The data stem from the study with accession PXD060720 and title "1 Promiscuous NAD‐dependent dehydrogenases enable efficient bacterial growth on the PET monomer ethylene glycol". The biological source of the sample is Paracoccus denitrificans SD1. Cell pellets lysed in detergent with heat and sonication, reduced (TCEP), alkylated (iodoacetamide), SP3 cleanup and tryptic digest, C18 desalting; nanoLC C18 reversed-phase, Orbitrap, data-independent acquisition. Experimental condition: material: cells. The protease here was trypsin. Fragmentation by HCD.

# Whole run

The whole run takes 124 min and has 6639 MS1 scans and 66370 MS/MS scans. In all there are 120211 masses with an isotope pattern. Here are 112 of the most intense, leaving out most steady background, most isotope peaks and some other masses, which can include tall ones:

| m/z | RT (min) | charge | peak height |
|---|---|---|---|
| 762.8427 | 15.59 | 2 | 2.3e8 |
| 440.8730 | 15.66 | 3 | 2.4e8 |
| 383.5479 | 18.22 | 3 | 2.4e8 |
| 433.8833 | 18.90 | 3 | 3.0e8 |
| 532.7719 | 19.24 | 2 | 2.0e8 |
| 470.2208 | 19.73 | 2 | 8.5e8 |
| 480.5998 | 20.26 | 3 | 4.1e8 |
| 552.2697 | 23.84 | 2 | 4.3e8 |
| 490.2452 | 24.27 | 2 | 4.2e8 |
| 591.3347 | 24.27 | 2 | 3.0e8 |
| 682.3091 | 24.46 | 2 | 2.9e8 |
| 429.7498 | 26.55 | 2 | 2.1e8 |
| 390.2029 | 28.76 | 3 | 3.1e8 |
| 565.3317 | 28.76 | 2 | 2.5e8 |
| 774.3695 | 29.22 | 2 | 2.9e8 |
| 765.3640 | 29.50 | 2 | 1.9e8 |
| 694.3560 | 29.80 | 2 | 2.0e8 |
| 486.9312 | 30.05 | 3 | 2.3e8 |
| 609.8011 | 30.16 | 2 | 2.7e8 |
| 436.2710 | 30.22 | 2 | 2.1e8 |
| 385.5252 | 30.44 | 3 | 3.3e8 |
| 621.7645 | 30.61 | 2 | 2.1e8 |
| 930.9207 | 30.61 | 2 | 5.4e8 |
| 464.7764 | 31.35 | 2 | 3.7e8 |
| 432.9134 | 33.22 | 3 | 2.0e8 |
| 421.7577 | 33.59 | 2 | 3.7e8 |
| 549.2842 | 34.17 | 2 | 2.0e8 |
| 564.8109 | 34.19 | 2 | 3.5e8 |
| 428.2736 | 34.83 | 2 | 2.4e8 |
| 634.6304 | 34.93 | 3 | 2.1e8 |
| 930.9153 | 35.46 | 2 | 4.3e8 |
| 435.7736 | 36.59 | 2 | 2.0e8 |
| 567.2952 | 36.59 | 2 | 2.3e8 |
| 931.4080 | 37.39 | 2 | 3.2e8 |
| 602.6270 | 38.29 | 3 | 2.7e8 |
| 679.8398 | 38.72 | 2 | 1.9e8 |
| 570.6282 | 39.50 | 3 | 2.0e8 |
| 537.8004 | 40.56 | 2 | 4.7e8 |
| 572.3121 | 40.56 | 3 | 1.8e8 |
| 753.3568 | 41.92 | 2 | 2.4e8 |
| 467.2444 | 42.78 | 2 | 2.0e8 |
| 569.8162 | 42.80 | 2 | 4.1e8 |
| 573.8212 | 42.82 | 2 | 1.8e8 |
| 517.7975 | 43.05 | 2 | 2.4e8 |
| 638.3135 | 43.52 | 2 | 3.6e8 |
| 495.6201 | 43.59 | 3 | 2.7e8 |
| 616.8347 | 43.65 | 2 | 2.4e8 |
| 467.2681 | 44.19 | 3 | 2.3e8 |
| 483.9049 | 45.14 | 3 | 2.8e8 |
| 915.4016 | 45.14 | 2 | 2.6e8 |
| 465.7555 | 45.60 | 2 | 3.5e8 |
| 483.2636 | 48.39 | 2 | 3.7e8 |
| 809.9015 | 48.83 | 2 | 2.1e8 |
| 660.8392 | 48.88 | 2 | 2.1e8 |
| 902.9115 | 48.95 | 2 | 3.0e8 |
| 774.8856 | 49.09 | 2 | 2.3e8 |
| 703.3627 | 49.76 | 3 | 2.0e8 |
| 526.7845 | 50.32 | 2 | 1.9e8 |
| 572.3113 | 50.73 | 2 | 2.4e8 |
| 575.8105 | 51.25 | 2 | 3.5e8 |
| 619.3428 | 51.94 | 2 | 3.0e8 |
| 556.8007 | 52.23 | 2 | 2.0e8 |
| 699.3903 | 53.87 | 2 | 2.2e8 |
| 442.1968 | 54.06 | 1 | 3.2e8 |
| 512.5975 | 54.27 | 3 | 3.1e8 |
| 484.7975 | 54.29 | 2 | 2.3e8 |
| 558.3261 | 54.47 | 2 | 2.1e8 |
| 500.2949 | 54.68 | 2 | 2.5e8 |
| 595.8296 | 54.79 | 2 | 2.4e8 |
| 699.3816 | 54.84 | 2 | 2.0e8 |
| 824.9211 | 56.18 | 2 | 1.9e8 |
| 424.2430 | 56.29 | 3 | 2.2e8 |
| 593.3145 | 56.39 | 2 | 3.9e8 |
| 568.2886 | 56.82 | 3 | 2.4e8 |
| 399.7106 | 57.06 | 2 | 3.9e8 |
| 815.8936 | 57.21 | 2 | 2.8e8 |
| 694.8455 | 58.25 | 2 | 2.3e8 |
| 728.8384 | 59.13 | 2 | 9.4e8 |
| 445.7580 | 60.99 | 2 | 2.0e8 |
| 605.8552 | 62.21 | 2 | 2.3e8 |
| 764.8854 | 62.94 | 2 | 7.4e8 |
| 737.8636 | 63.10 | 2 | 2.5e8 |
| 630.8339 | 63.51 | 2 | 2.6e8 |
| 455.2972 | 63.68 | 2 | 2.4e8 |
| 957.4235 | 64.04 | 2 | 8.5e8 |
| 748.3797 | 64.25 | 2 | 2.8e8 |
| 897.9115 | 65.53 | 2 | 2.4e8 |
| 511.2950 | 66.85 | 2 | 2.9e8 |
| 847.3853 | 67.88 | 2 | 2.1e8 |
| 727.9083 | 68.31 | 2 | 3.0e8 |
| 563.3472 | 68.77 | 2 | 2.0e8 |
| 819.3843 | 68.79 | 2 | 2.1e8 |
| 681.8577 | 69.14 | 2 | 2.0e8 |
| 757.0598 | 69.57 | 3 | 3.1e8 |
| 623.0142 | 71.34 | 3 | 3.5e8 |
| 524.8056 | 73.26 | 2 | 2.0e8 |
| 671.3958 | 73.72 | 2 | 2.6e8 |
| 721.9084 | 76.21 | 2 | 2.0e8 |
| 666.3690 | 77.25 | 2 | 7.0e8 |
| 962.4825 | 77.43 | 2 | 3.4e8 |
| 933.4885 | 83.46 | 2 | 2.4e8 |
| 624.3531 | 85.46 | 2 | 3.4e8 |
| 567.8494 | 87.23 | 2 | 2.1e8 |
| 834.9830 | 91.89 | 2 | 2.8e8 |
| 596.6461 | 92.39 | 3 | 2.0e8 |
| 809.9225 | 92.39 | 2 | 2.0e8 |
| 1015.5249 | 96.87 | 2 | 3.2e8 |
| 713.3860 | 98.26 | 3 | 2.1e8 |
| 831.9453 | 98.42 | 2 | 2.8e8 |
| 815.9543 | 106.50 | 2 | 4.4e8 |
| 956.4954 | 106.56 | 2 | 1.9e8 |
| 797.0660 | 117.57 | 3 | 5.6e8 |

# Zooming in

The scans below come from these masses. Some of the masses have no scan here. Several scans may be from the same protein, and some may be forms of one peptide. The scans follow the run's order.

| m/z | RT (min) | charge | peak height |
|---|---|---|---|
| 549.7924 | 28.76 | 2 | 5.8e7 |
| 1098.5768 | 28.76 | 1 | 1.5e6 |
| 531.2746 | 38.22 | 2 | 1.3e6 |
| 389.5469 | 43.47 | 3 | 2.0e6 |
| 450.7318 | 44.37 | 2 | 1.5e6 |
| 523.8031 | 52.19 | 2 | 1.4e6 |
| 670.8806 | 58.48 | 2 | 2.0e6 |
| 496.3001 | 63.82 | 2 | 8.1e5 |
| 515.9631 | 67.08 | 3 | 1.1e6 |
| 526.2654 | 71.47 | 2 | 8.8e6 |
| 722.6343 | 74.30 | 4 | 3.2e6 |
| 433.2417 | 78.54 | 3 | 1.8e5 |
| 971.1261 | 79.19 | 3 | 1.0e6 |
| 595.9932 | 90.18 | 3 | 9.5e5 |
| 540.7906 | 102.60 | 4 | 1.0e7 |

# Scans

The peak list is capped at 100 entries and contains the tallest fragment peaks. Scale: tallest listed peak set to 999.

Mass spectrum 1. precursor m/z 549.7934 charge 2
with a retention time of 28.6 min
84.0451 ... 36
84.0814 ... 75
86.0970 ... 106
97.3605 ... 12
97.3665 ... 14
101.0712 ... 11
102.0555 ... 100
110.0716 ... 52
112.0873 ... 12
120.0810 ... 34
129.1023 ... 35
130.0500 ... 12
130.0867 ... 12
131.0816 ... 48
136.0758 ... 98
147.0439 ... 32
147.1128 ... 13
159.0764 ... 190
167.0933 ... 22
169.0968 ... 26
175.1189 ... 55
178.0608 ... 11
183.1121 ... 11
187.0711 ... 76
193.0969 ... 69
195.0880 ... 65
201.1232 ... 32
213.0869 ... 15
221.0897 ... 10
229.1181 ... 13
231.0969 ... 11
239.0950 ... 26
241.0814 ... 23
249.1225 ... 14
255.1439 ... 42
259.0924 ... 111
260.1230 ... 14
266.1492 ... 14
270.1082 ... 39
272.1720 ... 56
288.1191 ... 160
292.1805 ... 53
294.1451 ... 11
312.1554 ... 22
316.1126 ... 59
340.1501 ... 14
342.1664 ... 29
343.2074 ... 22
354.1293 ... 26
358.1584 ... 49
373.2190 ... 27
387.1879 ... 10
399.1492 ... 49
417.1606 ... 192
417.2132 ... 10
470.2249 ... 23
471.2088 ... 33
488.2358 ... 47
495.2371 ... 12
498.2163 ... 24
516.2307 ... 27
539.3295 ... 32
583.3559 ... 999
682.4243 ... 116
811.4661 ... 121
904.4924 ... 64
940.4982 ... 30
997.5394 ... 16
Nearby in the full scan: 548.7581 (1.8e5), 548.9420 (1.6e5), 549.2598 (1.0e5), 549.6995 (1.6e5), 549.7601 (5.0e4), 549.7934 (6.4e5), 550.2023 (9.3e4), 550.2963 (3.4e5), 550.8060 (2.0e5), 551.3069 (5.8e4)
Likeliest peptide: TGEEVPITPR
Probability correct: 0.99
Source protein: Integration host factor subunit alpha (ihfA, A1B366)
Assignments: 84.0451 [imm(E-H2O)] | 86.0970 [imm(L/I)] | 102.0555 [imm(E)] | 112.0873 [imm(R-NH3)] | 131.0816 [a(2)] | 159.0764 [b(2)] | 175.1189 [y(1)] | 187.0711 [internal GE] | 201.1232 [internal EV-CO] | 229.1181 [internal EV] | 231.0969 [internal EE-CO] | 241.0814 [internal EE-H2O] | 255.1439 [y(2)-NH3] | 259.0924 [internal EE] | 260.1230 [a(3)] | 270.1082 [b(3)-H2O] | 272.1720 [y(2)] | 288.1191 [b(3)] | 292.1805 [y(5) 2+] | 316.1126 [internal GEE] | 340.1501 [internal EEV-H2O] | 358.1584 [internal EEV] | 373.2190 [y(3)] | 399.1492 [b(4)-H2O] | 417.1606 [b(4)] | 488.2358 [a(5)] | 498.2163 [b(5)-H2O] | 516.2307 [b(5)] | 583.3559 [y(5)] | 682.4243 [y(6)] | 811.4661 [y(7)] | 997.5394 [y(9)]

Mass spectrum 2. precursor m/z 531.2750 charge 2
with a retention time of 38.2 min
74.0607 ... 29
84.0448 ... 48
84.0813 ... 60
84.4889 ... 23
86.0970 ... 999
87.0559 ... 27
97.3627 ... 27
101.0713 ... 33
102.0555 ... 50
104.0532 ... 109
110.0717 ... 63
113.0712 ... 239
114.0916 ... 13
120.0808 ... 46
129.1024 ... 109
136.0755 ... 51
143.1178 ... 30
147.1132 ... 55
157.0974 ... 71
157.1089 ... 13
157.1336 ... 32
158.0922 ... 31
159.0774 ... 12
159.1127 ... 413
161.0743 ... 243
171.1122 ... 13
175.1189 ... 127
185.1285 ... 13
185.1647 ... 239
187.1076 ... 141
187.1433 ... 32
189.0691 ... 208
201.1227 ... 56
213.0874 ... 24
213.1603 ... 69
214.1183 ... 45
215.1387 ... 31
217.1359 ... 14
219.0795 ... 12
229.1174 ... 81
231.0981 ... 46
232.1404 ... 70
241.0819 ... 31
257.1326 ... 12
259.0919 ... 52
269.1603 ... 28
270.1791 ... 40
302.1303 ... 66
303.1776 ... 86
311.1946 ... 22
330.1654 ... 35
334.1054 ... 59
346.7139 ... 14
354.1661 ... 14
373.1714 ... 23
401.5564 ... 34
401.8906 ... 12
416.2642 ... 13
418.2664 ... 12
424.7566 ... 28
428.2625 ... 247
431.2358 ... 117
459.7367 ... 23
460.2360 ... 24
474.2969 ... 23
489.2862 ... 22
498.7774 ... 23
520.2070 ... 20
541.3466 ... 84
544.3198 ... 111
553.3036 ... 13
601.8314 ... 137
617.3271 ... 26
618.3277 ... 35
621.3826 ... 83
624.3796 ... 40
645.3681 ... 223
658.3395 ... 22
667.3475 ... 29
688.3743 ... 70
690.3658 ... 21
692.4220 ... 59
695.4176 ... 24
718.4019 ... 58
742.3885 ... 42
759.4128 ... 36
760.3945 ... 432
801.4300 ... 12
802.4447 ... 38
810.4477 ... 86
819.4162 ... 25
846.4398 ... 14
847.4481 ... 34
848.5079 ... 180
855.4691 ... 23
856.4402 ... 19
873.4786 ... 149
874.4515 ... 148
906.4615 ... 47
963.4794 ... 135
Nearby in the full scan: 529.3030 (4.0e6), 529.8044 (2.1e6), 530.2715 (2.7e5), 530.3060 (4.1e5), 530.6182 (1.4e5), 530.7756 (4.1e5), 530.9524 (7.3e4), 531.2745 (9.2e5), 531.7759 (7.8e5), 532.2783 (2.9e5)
Likeliest peptide: GMIDTLQAGR
Probability correct: 0.99
Source protein: ATPase, BadF/BadG/BcrA/BcrD type (Pden_2474, A1B4W7)
Assignments: 74.0607 [imm(T)] | 84.0448 [imm(Q-NH3)] | 86.0970 [imm(L/I)] | 101.0713 [imm(Q)] | 104.0532 [imm(M)] | 157.1089 [y(1)-H2O] | 158.0922 [y(1)-NH3] | 161.0743 [a(2)] | 175.1189 [y(1)] | 189.0691 [b(2)] | 232.1404 [y(2)] | 303.1776 [y(3)] | 330.1654 [internal IDT] | 431.2358 [y(4)] | 544.3198 [y(5)] | 645.3681 [y(6)] | 742.3885 [y(7)-H2O] | 760.3945 [y(7)] | 855.4691 [y(8)-H2O] | 873.4786 [y(8)]

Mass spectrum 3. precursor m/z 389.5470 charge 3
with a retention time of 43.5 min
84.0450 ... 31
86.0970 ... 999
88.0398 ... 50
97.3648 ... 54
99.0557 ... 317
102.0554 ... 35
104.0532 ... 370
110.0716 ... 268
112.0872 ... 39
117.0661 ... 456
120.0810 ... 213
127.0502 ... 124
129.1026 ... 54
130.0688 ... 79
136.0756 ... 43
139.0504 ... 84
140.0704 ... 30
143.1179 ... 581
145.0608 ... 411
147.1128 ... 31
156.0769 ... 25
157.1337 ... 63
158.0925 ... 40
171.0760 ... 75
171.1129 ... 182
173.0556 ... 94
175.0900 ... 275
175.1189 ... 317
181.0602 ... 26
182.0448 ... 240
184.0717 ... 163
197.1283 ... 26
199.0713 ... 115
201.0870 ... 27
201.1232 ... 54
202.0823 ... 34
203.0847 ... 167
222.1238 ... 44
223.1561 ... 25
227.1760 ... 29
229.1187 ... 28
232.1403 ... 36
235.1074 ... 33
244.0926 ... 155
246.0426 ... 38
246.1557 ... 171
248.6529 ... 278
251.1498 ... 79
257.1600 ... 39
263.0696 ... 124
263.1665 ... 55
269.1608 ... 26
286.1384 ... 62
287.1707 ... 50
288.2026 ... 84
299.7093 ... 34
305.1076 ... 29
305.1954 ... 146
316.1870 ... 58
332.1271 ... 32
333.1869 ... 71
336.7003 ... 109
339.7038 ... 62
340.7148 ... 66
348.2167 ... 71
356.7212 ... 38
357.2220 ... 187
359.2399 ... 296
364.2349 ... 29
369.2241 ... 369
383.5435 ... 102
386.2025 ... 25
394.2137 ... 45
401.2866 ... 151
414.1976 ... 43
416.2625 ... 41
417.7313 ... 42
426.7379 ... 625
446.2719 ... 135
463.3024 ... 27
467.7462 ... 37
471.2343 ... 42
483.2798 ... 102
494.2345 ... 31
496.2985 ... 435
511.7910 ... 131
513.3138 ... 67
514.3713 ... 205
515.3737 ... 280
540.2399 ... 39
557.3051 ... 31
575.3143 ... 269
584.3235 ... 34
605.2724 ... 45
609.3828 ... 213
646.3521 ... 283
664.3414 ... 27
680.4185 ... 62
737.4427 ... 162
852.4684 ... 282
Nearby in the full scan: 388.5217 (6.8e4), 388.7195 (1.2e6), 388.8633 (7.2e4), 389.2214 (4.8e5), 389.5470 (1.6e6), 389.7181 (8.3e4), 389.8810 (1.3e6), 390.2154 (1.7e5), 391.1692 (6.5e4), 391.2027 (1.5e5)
Likeliest peptide: GSGLDGALHLAR
Probability correct: 0.99
Source protein: ATPase, BadF/BadG/BcrA/BcrD type (Pden_2474, A1B4W7)
Assignments: 86.0970 [imm(L/I)] | 88.0398 [imm(D)] | 110.0716 [imm(H)] | 112.0872 [imm(R-NH3)] | 117.0661 [a(2)] | 127.0502 [b(2)-H2O] | 143.1179 [internal GL-CO] | 145.0608 [b(2)] | 158.0925 [y(1)-NH3] | 171.1129 [internal GL] | 173.0556 [internal DG] | 175.1189 [y(1)] | 184.0717 [b(3)-H2O] | 201.1232 [internal LD-CO] | 202.0823 [b(3)] | 223.1561 [internal LH-CO] | 229.1187 [internal LD] | 244.0926 [internal DGA] | 246.1557 [y(2)] | 248.6529 [y(4) 2+] | 251.1498 [internal LH] | 286.1384 [internal GLD] | 305.1954 [y(5) 2+] | 340.7148 [y(6) 2+] | 359.2399 [y(3)] | 364.2349 [internal LHL] | 369.2241 [y(7) 2+] | 383.5435 [precursor-H2O 3+] | 417.7313 [y(8)-H2O 2+] | 426.7379 [y(8) 2+] | 483.2798 [y(9) 2+] | 496.2985 [y(4)] | 511.7910 [y(10) 2+] | 540.2399 [b(7)-H2O] | 609.3828 [y(5)] | 680.4185 [y(6)] | 737.4427 [y(7)] | 852.4684 [y(8)]

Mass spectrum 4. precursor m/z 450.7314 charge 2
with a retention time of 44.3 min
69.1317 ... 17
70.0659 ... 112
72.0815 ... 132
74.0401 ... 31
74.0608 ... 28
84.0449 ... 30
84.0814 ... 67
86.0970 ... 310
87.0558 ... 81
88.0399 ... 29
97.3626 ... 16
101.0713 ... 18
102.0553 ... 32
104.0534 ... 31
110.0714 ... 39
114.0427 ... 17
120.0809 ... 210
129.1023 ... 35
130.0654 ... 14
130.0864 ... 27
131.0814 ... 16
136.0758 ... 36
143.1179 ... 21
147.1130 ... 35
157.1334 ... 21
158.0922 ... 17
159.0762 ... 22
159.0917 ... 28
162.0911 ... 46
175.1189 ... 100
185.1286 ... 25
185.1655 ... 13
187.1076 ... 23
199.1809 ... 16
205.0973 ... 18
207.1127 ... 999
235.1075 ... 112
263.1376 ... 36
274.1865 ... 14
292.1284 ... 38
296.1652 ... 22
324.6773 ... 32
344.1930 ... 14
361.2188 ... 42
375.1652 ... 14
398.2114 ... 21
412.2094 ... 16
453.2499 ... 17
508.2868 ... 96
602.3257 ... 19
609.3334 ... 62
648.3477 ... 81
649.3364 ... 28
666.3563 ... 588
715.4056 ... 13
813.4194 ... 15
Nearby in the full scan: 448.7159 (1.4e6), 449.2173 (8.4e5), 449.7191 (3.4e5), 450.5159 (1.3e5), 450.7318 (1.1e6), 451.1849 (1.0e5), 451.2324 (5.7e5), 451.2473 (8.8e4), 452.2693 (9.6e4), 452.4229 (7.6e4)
Likeliest peptide: SFGTFSVR
Probability correct: 0.99
Source protein: Integration host factor subunit alpha (ihfA, A1B366)
Assignments: 72.0815 [imm(V)] | 74.0608 [imm(T)] | 120.0809 [imm(F)] | 131.0814 [internal GT-CO] | 158.0922 [y(1)-NH3] | 159.0762 [internal GT] | 175.1189 [y(1)] | 187.1076 [internal SV] | 205.0973 [internal FG] | 207.1127 [a(2)] | 235.1075 [b(2)] | 274.1865 [y(2)] | 292.1284 [b(3)] | 296.1652 [y(5)-H2O 2+] | 324.6773 [y(6)-H2O 2+] | 344.1930 [y(3)-NH3] | 361.2188 [y(3)] | 375.1652 [b(4)-H2O] | 398.2114 [y(7)-H2O 2+] | 508.2868 [y(4)] | 609.3334 [y(5)] | 648.3477 [y(6)-H2O] | 666.3563 [y(6)] | 813.4194 [y(7)]

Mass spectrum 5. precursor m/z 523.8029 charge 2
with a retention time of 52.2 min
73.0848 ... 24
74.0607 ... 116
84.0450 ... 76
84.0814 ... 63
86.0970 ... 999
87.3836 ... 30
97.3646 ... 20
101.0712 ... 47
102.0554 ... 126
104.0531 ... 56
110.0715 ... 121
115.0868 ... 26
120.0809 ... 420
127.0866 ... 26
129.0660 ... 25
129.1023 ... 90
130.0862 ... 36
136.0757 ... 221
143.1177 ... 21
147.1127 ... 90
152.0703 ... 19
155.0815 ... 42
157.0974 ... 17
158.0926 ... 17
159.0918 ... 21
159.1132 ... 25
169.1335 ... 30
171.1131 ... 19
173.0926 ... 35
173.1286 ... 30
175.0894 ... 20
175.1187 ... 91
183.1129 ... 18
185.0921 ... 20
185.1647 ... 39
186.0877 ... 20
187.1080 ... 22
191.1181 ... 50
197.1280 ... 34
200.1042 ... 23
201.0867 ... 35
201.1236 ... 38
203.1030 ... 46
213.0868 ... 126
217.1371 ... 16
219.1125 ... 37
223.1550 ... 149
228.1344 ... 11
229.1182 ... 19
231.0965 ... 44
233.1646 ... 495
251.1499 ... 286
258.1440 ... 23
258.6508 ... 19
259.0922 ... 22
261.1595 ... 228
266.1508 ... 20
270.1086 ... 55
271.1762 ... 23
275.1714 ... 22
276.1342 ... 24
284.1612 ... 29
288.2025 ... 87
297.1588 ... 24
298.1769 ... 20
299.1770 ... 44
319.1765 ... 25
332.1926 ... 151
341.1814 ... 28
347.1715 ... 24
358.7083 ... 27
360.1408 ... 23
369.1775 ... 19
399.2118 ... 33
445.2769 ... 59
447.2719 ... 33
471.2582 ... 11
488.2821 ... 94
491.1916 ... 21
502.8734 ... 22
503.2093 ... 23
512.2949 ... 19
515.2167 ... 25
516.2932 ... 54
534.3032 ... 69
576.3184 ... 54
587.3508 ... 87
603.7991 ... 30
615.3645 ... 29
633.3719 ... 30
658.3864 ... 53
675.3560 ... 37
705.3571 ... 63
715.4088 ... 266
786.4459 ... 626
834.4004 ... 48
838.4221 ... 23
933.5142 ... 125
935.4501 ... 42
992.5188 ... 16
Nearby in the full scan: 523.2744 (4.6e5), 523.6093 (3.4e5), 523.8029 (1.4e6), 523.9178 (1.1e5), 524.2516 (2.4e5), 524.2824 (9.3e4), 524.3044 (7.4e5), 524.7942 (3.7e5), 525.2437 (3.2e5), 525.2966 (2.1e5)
Likeliest peptide: IFAGAVAEIR
Probability correct: 0.99
Source protein: ATPase, BadF/BadG/BcrA/BcrD type (Pden_2474, A1B4W7)
Assignments: 84.0450 [imm(E-H2O)] | 86.0970 [imm(L/I)] | 101.0712 [internal AG-CO] | 102.0554 [imm(E)] | 120.0809 [imm(F)] | 129.0660 [internal AG] | 143.1177 [internal AV-CO] | 158.0926 [y(1)-NH3] | 171.1131 [internal AV] | 173.0926 [internal AE-CO] | 175.1187 [y(1)] | 191.1181 [internal FA-CO] | 200.1042 [internal AGA] | 201.0867 [internal AE] | 219.1125 [internal FA] | 228.1344 [internal GAV] | 233.1646 [a(2)] | 261.1595 [b(2)] | 271.1762 [y(2)-NH3] | 276.1342 [internal FAG] | 288.2025 [y(2)] | 332.1926 [b(3)] | 347.1715 [internal FAGA] | 471.2582 [y(4)-NH3] | 488.2821 [y(4)] | 587.3508 [y(5)] | 658.3864 [y(6)] | 715.4088 [y(7)] | 786.4459 [y(8)] | 933.5142 [y(9)]
Probably mixed in: HIPVSVTEEMIGQK, charge 3, m/z 523.28; its peaks: 147.1127 [y(1)] | 251.1499 [b(2)] | 275.1714 [y(2)] | 445.2769 [y(4)] | 447.2719 [b(4)] | 534.3032 [b(5)] | 576.3184 [y(5)] | 633.3719 [b(6)] | 705.3571 [y(6)] | 834.4004 [y(7)] | 935.4501 [y(8)]

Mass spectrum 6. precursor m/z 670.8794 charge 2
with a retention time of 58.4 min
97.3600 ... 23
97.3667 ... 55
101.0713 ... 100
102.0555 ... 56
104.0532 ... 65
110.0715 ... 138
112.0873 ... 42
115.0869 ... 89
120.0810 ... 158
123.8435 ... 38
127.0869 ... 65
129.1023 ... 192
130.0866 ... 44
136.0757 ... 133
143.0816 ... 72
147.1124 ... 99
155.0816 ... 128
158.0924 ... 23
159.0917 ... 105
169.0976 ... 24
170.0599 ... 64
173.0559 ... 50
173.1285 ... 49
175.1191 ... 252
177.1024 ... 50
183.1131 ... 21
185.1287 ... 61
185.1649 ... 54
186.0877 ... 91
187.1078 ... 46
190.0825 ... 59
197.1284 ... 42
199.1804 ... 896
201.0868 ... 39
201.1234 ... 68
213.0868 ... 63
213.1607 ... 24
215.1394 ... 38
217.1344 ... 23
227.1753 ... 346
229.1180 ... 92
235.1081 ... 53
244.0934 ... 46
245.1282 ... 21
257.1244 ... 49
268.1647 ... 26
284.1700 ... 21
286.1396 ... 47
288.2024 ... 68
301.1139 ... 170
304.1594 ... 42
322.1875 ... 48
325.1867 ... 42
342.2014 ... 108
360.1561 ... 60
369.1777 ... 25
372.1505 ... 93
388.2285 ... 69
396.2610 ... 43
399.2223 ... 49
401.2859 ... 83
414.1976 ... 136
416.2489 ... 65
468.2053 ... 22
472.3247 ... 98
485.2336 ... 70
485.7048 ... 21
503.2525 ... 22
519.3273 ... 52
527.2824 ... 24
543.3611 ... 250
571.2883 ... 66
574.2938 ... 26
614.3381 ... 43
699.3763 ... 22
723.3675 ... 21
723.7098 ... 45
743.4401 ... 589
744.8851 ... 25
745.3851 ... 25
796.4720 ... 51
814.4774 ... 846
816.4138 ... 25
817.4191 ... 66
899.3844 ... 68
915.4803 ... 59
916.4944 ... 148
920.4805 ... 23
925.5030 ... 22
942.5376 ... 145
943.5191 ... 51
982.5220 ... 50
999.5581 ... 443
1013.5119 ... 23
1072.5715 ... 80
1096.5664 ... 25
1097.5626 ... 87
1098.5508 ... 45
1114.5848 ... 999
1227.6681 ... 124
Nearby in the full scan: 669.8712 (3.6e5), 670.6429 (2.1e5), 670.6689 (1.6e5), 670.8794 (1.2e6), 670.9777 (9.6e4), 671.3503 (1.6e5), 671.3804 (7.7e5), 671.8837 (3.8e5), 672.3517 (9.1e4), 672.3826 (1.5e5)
Likeliest peptide: ILDGQAAEAALIR
Probability correct: 0.99
Source protein: Fmu (Sun) domain protein (Pden_0594, A1AZL2)
Assignments: 101.0713 [imm(Q)] | 102.0555 [imm(E)] | 112.0873 [imm(R-NH3)] | 115.0869 [internal AA-CO] | 143.0816 [internal AA] | 158.0924 [y(1)-NH3] | 173.0559 [internal DG] | 175.1191 [y(1)] | 185.1287 [internal AL] | 186.0877 [internal GQ] | 199.1804 [a(2)] | 201.0868 [internal AE] | 201.1234 [internal LD-CO] | 227.1753 [b(2)] | 229.1180 [internal LD] | 257.1244 [internal GQA] | 286.1396 [internal LDG] | 288.2024 [y(2)] | 301.1139 [internal DGQ] | 342.2014 [b(3)] | 372.1505 [internal DGQA] | 399.2223 [b(4)] | 401.2859 [y(3)] | 414.1976 [internal LDGQ] | 472.3247 [y(4)] | 527.2824 [b(5)] | 543.3611 [y(5)] | 614.3381 [y(12) 2+] | 743.4401 [y(7)] | 796.4720 [y(8)-H2O] | 814.4774 [y(8)] | 925.5030 [y(9)-NH3] | 942.5376 [y(9)] | 982.5220 [y(10)-NH3] | 999.5581 [y(10)] | 1096.5664 [y(11)-H2O] | 1097.5626 [y(11)-NH3] | 1114.5848 [y(11)] | 1227.6681 [y(12)]

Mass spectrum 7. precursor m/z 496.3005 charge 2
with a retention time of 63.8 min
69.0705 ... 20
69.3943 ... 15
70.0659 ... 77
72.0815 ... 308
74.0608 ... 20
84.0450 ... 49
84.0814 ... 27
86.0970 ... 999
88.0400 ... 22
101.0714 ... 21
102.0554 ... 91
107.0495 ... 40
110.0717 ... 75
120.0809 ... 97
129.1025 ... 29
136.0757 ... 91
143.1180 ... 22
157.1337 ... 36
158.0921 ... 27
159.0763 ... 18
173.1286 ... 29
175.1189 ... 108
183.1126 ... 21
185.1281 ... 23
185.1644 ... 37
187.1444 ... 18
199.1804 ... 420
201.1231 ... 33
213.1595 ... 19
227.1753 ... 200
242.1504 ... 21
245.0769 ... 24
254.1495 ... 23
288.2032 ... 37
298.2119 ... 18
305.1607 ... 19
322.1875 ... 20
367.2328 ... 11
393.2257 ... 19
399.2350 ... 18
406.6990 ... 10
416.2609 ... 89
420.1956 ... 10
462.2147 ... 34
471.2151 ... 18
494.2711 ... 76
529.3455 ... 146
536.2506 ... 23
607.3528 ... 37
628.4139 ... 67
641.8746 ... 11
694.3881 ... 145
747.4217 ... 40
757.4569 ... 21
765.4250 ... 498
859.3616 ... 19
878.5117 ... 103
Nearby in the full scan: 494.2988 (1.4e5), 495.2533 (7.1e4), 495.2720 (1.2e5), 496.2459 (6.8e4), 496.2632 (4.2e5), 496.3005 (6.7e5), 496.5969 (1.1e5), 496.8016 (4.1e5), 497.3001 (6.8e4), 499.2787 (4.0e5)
Likeliest peptide: ILASLTAFR
Probability correct: 0.99
Source protein: Nickel-dependent hydrogenase, large subunit (Pden_3095, A1B6N2)
Assignments: 74.0608 [imm(T)] | 86.0970 [imm(L/I)] | 120.0809 [imm(F)] | 157.1337 [internal LA-CO] | 158.0921 [y(1)-NH3] | 159.0763 [internal AS] | 173.1286 [internal SL-CO] | 175.1189 [y(1)] | 183.1126 [internal SL-H2O] | 185.1281 [internal LA] | 199.1804 [a(2)] | 201.1231 [internal SL] | 227.1753 [b(2)] | 298.2119 [b(3)] | 305.1607 [y(2)-NH3] | 322.1875 [y(2)] | 367.2328 [b(4)-H2O] | 393.2257 [y(3)] | 494.2711 [y(4)] | 607.3528 [y(5)] | 694.3881 [y(6)] | 747.4217 [y(7)-H2O] | 765.4250 [y(7)] | 878.5117 [y(8)]

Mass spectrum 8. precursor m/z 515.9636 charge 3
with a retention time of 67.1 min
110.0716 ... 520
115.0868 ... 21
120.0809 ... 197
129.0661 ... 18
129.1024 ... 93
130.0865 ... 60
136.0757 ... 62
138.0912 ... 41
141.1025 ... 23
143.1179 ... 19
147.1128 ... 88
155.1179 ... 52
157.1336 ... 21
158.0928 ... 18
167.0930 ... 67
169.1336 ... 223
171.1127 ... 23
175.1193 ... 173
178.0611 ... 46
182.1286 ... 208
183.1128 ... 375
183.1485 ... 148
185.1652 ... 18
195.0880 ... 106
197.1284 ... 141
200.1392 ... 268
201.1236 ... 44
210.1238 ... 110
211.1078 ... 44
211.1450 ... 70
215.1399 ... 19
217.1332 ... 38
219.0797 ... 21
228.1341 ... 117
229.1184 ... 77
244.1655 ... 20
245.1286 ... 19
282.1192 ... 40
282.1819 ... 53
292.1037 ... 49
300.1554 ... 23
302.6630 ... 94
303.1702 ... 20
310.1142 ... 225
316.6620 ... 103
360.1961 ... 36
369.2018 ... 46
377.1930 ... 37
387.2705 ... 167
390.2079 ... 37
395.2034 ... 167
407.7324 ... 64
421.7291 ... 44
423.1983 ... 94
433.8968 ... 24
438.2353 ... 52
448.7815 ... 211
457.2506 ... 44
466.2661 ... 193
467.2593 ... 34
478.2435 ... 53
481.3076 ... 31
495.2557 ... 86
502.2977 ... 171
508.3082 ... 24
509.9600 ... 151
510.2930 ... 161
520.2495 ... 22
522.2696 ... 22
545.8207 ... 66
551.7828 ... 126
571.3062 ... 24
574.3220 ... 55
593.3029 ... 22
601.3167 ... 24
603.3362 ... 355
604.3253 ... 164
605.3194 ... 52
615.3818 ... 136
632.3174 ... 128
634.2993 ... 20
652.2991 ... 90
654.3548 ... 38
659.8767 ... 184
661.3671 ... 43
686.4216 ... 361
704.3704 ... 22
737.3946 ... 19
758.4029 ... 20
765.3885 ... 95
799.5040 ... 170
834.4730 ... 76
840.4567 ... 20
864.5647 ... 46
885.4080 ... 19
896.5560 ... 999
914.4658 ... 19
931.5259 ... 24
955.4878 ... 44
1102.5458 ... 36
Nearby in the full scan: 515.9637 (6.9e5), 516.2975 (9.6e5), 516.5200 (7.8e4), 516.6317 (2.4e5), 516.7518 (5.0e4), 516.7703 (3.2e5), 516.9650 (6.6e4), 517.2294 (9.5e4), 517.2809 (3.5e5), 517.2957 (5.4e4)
Likeliest peptide: QVIDGHPLALDLVR
Probability correct: 0.99
Source protein: Nickel-dependent hydrogenase, large subunit (Pden_3095, A1B6N2)
Assignments: 110.0716 [imm(H)] | 158.0928 [y(1)-NH3] | 167.0930 [internal GH-CO] | 175.1193 [y(1)] | 183.1485 [internal PL-CO] | 195.0880 [internal GH] | 200.1392 [a(2)] | 201.1236 [internal ID-CO] | 210.1238 [b(2)-H2O] | 211.1078 [b(2)-NH3] | 211.1450 [internal PL] | 228.1341 [b(2)] | 229.1184 [internal ID] | 282.1819 [internal PLA] | 300.1554 [internal ALD] | 310.1142 [internal DGH] | 316.6620 [b(6)-H2O 2+] | 387.2705 [y(3)] | 421.7291 [b(8)-H2O 2+] | 423.1983 [internal IDGH] | 438.2353 [b(4)-H2O] | 448.7815 [y(8) 2+] | 457.2506 [b(9)-H2O 2+] | 495.2557 [b(5)-H2O] | 502.2977 [y(4)] | 508.3082 [y(9)-H2O 2+] | 509.9600 [precursor-H2O 3+] | 510.2930 [internal PLALD] | 545.8207 [y(10) 2+] | 571.3062 [b(11)-H2O 2+] | 603.3362 [y(11) 2+] | 615.3818 [y(5)] | 632.3174 [b(6)-H2O] | 659.8767 [y(12) 2+] | 686.4216 [y(6)] | 799.5040 [y(7)] | 896.5560 [y(8)] | 914.4658 [b(9)-NH3]

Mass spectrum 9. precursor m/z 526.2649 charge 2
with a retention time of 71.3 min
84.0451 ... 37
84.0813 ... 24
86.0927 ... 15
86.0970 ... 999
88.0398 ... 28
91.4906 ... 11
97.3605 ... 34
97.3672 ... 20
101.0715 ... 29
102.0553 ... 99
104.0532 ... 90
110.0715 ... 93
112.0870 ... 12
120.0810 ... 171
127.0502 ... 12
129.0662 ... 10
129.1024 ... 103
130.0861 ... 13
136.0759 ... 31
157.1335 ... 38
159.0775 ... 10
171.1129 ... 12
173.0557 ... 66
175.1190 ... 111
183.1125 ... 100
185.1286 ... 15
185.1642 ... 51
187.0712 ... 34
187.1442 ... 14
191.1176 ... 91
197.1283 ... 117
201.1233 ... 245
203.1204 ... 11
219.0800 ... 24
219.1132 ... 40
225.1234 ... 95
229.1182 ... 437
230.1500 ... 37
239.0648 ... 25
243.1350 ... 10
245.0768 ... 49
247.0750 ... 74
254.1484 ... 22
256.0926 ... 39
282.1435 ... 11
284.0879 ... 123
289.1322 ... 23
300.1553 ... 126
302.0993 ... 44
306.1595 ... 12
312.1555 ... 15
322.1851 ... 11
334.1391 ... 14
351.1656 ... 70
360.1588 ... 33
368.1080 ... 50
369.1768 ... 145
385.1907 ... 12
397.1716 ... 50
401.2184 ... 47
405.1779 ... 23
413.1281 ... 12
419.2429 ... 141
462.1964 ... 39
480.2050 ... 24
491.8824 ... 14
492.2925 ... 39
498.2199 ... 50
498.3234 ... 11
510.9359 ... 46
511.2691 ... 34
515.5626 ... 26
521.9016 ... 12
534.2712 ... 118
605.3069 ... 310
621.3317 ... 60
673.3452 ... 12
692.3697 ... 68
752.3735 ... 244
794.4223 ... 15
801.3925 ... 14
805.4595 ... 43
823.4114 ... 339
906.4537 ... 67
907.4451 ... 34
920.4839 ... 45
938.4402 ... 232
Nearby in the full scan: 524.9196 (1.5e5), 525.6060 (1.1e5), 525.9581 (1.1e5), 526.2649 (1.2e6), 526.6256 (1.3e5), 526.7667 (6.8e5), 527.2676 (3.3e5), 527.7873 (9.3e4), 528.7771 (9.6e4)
Likeliest peptide: MDLAEAVFR
Probability correct: 0.95
Source protein: Integration host factor subunit alpha (ihfA, A1B366)
Assignments: 84.0451 [imm(E-H2O)] | 86.0970 [imm(L/I)] | 88.0398 [imm(D)] | 102.0553 [imm(E)] | 104.0532 [imm(M)] | 112.0870 [imm(R-NH3)] | 120.0810 [imm(F)] | 175.1190 [y(1)] | 219.0800 [a(2)] | 247.0750 [b(2)] | 322.1851 [y(2)] | 360.1588 [b(3)] | 492.2925 [y(4)] | 621.3317 [y(5)] | 692.3697 [y(6)] | 805.4595 [y(7)] | 920.4839 [y(8)]
Probably mixed in: LDAFADLMR, charge 2, m/z 526.27; its peaks: 229.1182 [b(2)] | 300.1553 [b(3)] | 306.1595 [y(2)] | 419.2429 [y(3)] | 534.2712 [y(4)] | 605.3069 [y(5)] | 752.3735 [y(6)] | 823.4114 [y(7)] | 938.4402 [y(8)]

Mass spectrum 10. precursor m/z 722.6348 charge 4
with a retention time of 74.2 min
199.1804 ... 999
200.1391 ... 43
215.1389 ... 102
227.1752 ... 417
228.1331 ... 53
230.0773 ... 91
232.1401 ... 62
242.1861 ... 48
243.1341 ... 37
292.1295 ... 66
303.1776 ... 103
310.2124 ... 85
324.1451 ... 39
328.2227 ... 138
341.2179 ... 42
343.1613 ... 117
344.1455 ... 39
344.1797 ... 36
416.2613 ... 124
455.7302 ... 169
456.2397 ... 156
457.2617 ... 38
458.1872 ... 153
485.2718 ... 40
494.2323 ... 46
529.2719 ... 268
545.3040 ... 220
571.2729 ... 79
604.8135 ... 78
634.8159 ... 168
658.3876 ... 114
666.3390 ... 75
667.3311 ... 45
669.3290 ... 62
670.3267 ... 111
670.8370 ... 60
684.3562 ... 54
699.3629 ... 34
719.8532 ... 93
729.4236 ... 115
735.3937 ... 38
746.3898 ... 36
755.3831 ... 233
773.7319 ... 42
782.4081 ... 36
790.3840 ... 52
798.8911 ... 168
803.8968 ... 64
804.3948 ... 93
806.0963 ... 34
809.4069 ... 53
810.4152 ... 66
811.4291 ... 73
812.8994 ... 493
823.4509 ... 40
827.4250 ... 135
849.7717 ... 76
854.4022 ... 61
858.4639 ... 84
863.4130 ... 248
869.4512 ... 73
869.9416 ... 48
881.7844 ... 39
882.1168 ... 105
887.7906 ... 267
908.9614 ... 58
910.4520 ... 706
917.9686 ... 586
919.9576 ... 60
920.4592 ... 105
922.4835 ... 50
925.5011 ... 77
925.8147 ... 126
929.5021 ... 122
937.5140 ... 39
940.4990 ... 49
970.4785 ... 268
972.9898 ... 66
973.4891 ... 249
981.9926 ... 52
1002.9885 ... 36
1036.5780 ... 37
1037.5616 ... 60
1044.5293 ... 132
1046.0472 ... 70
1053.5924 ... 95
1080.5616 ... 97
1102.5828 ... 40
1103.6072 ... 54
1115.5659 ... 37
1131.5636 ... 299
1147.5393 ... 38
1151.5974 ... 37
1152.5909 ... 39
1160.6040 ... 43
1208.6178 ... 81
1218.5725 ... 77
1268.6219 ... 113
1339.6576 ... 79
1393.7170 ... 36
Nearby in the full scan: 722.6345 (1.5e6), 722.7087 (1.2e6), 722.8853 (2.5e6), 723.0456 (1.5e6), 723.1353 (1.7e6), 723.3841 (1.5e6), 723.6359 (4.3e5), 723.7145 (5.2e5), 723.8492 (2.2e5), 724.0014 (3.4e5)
Likeliest peptide: not identified
Seems to contain ions of: LITLESATEGAGIPFHPGAER, charge 3, m/z 722.71; its peaks: 227.1752 [b(2)] | 328.2227 [b(3)] | 529.2719 [y(5)] | 910.4520 [y(8)] | 1080.5616 [y(10)] | 1151.5974 [y(11)] | 1208.6178 [y(12)]

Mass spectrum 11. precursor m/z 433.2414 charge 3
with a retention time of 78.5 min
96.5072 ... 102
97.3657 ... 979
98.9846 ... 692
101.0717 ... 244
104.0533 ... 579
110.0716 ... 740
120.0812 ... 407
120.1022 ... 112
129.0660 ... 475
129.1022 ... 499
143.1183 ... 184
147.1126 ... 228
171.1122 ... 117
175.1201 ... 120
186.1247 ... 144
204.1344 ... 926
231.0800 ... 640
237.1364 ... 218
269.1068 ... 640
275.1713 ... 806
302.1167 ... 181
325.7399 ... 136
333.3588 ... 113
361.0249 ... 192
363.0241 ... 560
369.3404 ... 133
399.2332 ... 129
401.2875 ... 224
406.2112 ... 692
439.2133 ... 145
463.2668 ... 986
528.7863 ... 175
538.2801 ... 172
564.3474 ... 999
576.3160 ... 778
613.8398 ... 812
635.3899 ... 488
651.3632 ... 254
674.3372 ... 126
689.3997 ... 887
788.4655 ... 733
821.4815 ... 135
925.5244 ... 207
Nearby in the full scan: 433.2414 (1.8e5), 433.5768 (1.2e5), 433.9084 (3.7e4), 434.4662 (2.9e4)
Likeliest peptide: AGLMHVLGLMAGK
Probability correct: 0.99
Source protein: Nickel-dependent hydrogenase, large subunit (Pden_3095, A1B6N2)
Assignments: 101.0717 [a(2)] | 104.0533 [imm(M)] | 110.0716 [imm(H)] | 129.0660 [b(2)] | 129.1022 [y(1)-H2O] | 143.1183 [internal GL-CO] | 147.1126 [y(1)] | 171.1122 [internal GL] | 186.1247 [y(2)-H2O] | 204.1344 [y(2)] | 237.1364 [internal HV] | 269.1068 [internal MH] | 275.1713 [y(3)] | 406.2112 [y(4)] | 439.2133 [internal GLMH] | 463.2668 [y(9) 2+] | 528.7863 [y(10) 2+] | 576.3160 [y(6)] | 613.8398 [y(12) 2+] | 689.3997 [y(7)] | 788.4655 [y(8)] | 925.5244 [y(9)]

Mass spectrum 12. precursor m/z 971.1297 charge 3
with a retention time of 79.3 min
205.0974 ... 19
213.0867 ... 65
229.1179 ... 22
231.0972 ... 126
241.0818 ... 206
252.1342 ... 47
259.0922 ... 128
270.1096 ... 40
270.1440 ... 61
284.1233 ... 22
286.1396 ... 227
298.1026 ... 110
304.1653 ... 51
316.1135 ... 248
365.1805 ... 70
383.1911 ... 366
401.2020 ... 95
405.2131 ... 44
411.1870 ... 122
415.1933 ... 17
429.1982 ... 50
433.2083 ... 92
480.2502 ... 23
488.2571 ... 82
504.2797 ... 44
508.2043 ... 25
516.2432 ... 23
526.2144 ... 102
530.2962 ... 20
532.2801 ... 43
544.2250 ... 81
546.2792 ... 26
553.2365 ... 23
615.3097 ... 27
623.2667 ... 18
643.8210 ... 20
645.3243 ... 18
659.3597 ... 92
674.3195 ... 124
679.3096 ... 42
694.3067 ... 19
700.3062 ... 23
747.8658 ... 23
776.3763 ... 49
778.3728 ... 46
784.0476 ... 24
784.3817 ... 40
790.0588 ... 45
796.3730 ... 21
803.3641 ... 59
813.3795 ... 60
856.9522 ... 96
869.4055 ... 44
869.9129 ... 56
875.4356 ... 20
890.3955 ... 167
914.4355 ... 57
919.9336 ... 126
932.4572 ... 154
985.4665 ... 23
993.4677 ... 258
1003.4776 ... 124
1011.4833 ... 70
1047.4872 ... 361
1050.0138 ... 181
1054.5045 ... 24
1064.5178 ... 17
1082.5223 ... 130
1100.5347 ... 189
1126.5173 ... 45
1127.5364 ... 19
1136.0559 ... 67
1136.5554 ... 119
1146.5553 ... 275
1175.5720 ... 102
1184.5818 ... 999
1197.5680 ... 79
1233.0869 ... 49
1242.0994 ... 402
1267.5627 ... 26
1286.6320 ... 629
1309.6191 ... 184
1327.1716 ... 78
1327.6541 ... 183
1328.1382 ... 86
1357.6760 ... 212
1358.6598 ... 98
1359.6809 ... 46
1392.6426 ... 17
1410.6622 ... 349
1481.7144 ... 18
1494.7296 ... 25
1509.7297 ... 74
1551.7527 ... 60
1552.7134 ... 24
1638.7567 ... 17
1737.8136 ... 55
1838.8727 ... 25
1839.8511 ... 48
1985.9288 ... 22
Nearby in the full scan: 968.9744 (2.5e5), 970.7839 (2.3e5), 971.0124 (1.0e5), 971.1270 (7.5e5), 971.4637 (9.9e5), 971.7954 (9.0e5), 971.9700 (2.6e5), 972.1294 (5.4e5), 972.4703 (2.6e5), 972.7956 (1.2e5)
Likeliest peptide: EEGIDPATLFTGEGHAPSVLSEGEGQAGR
Probability correct: 0.99
Source protein: Fmu (Sun) domain protein (Pden_0594, A1AZL2)
Assignments: 213.0867 [internal DP] | 229.1179 [internal ID] | 231.0972 [a(2)] | 241.0818 [b(2)-H2O] | 252.1342 [internal PAT-H2O] | 259.0922 [b(2)] | 270.1440 [internal PAT] | 284.1233 [internal DPA] | 286.1396 [internal GID] | 298.1026 [b(3)-H2O] | 316.1135 [b(3)] | 383.1911 [internal GIDP] | 401.2020 [a(4)] | 411.1870 [b(4)-H2O] | 429.1982 [b(4)] | 488.2571 [y(5)] | 526.2144 [b(5)-H2O] | 530.2962 [internal PATLF] | 544.2250 [b(5)] | 623.2667 [b(6)-H2O] | 643.8210 [y(13) 2+] | 674.3195 [y(7)] | 694.3067 [b(7)-H2O] | 747.8658 [y(15) 2+] | 776.3763 [y(16) 2+] | 803.3641 [y(8)] | 813.3795 [b(16) 2+] | 869.4055 [y(18) 2+] | 869.9129 [y(18) 2+ isotope] | 890.3955 [y(9)] | 919.9336 [y(19) 2+] | 985.4665 [y(10)-H2O] | 993.4677 [y(20) 2+] | 1003.4776 [y(10)] | 1011.4833 [b(20) 2+] | 1050.0138 [y(21) 2+] | 1100.5347 [y(22) 2+] | 1127.5364 [y(23)-NH3 2+] | 1136.0559 [y(23) 2+] | 1136.5554 [y(23) 2+ isotope] | 1175.5720 [y(24)-H2O 2+] | 1184.5818 [y(24) 2+] | 1233.0869 [y(25)-H2O 2+] | 1242.0994 [y(25) 2+] | 1286.6320 [y(13)] | 1357.6760 [y(14)] | 1494.7296 [y(15)] | 1551.7527 [y(16)] | 1737.8136 [y(18)] | 1838.8727 [y(19)] | 1985.9288 [y(20)]

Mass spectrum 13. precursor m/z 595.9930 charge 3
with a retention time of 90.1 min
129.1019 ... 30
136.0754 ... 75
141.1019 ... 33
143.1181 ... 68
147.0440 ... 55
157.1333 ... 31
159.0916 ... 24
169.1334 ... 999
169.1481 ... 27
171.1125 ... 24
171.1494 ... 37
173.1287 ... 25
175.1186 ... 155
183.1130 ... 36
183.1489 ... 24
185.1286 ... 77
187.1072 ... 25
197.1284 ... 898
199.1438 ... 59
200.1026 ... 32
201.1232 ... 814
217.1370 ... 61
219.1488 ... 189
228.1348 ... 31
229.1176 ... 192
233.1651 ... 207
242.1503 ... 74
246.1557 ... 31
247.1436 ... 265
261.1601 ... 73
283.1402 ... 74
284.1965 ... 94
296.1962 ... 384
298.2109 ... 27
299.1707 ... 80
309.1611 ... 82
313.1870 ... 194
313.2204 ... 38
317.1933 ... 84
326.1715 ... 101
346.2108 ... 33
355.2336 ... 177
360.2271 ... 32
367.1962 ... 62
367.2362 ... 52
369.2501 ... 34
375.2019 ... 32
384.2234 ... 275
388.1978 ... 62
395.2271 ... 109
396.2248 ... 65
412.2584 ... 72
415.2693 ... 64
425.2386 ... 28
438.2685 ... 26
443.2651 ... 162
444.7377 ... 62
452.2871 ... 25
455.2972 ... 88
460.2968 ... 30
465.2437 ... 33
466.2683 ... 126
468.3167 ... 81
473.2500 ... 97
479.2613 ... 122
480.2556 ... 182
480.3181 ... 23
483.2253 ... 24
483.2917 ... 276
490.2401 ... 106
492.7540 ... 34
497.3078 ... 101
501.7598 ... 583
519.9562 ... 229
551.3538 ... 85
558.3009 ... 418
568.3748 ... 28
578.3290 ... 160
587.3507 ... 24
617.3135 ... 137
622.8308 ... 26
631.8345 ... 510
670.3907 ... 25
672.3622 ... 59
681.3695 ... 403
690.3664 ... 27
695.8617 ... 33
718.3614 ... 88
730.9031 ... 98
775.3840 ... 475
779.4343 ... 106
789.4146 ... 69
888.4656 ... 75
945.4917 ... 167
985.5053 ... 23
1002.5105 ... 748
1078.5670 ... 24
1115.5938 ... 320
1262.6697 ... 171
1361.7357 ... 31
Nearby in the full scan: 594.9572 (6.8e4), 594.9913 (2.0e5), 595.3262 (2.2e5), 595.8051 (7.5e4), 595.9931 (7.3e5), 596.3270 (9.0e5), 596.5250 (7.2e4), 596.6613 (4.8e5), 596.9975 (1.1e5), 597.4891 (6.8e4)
Likeliest peptide: DLPVVFLGGLGTHYAAR
Probability correct: 0.99
Source protein: ATPase, BadF/BadG/BcrA/BcrD type (Pden_2474, A1B4W7)
Assignments: 136.0754 [imm(Y)] | 143.1181 [internal LG-CO] | 169.1334 [internal PV-CO] | 171.1125 [internal LG] | 171.1494 [internal VV-CO] | 175.1186 [y(1)] | 197.1284 [internal PV] | 199.1438 [internal VV] | 201.1232 [a(2)] | 219.1488 [internal VF-CO] | 228.1348 [internal LGG] | 229.1176 [b(2)] | 233.1651 [internal FL-CO] | 246.1557 [y(2)] | 247.1436 [internal VF] | 261.1601 [internal FL] | 296.1962 [internal PVV] | 309.1611 [y(5) 2+] | 317.1933 [y(3)] | 326.1715 [b(3)] | 346.2108 [internal VVF] | 360.2271 [internal VFL] | 375.2019 [internal FLGG] | 388.1978 [y(7) 2+] | 425.2386 [b(4)] | 443.2651 [internal PVVF] | 444.7377 [y(8) 2+] | 473.2500 [y(9) 2+] | 480.2556 [y(4)] | 492.7540 [y(10)-H2O 2+] | 501.7598 [y(10) 2+] | 519.9562 [y(15) 3+] | 558.3009 [y(11) 2+] | 617.3135 [y(5)] | 622.8308 [y(12)-H2O 2+] | 631.8345 [y(12) 2+] | 672.3622 [y(13)-H2O 2+] | 681.3695 [y(13) 2+] | 718.3614 [y(6)] | 730.9031 [y(14) 2+] | 775.3840 [y(7)] | 779.4343 [y(15) 2+] | 888.4656 [y(8)] | 945.4917 [y(9)] | 1002.5105 [y(10)] | 1115.5938 [y(11)] | 1262.6697 [y(12)] | 1361.7357 [y(13)]

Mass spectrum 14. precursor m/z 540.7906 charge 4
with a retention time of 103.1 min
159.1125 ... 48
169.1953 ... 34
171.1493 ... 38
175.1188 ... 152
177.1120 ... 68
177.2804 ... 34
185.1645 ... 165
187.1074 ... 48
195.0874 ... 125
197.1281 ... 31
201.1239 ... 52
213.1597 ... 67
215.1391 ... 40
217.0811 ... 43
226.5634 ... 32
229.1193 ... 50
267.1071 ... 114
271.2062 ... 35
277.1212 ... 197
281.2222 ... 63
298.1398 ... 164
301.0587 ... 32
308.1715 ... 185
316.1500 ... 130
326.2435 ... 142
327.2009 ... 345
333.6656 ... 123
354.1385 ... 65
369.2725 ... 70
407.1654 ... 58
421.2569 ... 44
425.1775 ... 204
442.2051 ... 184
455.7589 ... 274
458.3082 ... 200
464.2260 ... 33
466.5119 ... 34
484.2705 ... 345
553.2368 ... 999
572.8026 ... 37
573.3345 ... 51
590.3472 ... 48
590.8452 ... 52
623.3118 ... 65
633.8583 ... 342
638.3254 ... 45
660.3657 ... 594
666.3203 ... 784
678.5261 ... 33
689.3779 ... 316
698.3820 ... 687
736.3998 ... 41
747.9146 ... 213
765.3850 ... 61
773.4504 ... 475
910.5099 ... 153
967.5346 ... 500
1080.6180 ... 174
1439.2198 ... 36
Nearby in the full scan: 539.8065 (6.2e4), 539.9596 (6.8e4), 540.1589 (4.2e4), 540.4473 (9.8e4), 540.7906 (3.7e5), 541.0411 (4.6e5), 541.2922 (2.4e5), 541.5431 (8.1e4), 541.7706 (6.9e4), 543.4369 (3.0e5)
Likeliest peptide: HESAQLVESVLGHISDALVR
Probability correct: 0.99
Source protein: Integration host factor subunit alpha (ihfA, A1B366)
Assignments: 159.1125 [internal SV-CO] | 175.1188 [y(1)] | 185.1645 [internal LV-CO] | 187.1074 [internal SV] | 195.0874 [internal GH] | 201.1239 [internal IS] | 213.1597 [internal LV] | 217.0811 [internal ES] | 229.1193 [internal VE] | 267.1071 [b(2)] | 277.1212 [b(5) 2+] | 298.1398 [internal VES-H2O] | 308.1715 [internal LGH] | 316.1500 [internal VES] | 333.6656 [b(6) 2+] | 354.1385 [b(3)] | 407.1654 [b(4)-H2O] | 421.2569 [internal LGHI] | 425.1775 [b(4)] | 455.7589 [y(8) 2+] | 458.3082 [y(4)] | 484.2705 [y(9) 2+] | 553.2368 [b(5)] | 573.3345 [y(5)] | 590.3472 [y(11) 2+] | 590.8452 [y(11) 2+ isotope] | 633.8583 [y(12) 2+] | 638.3254 [a(6)] | 660.3657 [y(6)] | 666.3203 [b(6)] | 689.3779 [y(13)-H2O 2+] | 698.3820 [y(13) 2+] | 747.9146 [y(14) 2+] | 765.3850 [b(7)] | 773.4504 [y(7)] | 910.5099 [y(8)] | 967.5346 [y(9)] | 1080.6180 [y(10)]

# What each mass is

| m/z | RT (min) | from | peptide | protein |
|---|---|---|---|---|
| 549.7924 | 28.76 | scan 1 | TGEEVPITPR | ihfA |
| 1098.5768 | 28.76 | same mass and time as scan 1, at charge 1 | TGEEVPITPR | ihfA |
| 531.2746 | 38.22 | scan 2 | GMIDTLQAGR | ATPase, BadF/BadG/BcrA/BcrD type (A1B4W7) |
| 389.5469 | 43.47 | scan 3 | GSGLDGALHLAR | ATPase, BadF/BadG/BcrA/BcrD type (A1B4W7) |
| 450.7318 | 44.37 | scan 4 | SFGTFSVR | ihfA |
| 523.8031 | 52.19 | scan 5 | IFAGAVAEIR | ATPase, BadF/BadG/BcrA/BcrD type (A1B4W7) |
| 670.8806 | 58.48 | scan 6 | ILDGQAAEAALIR | Fmu (Sun) domain protein (A1AZL2) |
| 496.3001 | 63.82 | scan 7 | ILASLTAFR | Nickel-dependent hydrogenase, large subunit (A1B6N2) |
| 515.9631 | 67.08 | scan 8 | QVIDGHPLALDLVR | Nickel-dependent hydrogenase, large subunit (A1B6N2) |
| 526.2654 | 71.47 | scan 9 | MDLAEAVFR | ihfA |
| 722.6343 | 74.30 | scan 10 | not assigned | - |
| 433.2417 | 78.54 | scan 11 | AGLMHVLGLMAGK | Nickel-dependent hydrogenase, large subunit (A1B6N2) |
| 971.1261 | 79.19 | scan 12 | EEGIDPATLFTGEGHAPSVLSEGEGQAGR | Fmu (Sun) domain protein (A1AZL2) |
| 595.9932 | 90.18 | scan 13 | DLPVVFLGGLGTHYAAR | ATPase, BadF/BadG/BcrA/BcrD type (A1B4W7) |
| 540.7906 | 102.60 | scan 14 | HESAQLVESVLGHISDALVR | ihfA |

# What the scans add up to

- Scans 1, 4, 9 and 14: 4 peptides of Integration host factor subunit alpha (ihfA, A1B366). These scans cover residues 9-17, 24-43, 51-58 and 70-79 of its 102 residues.
- Scans 2, 3, 5 and 13: 4 peptides of ATPase, BadF/BadG/BcrA/BcrD type (Pden_2474, A1B4W7). These scans cover residues 215-251 and 263-274 of its 277 residues.
- Scans 6 and 12: 2 peptides of Fmu (Sun) domain protein (Pden_0594, A1AZL2). These scans cover residues 17-29 and 78-106 of its 383 residues.
- Scans 7, 8 and 11: 3 peptides of Nickel-dependent hydrogenase, large subunit (Pden_3095, A1B6N2). These scans cover residues 151-163, 187-195 and 333-346 of its 477 residues.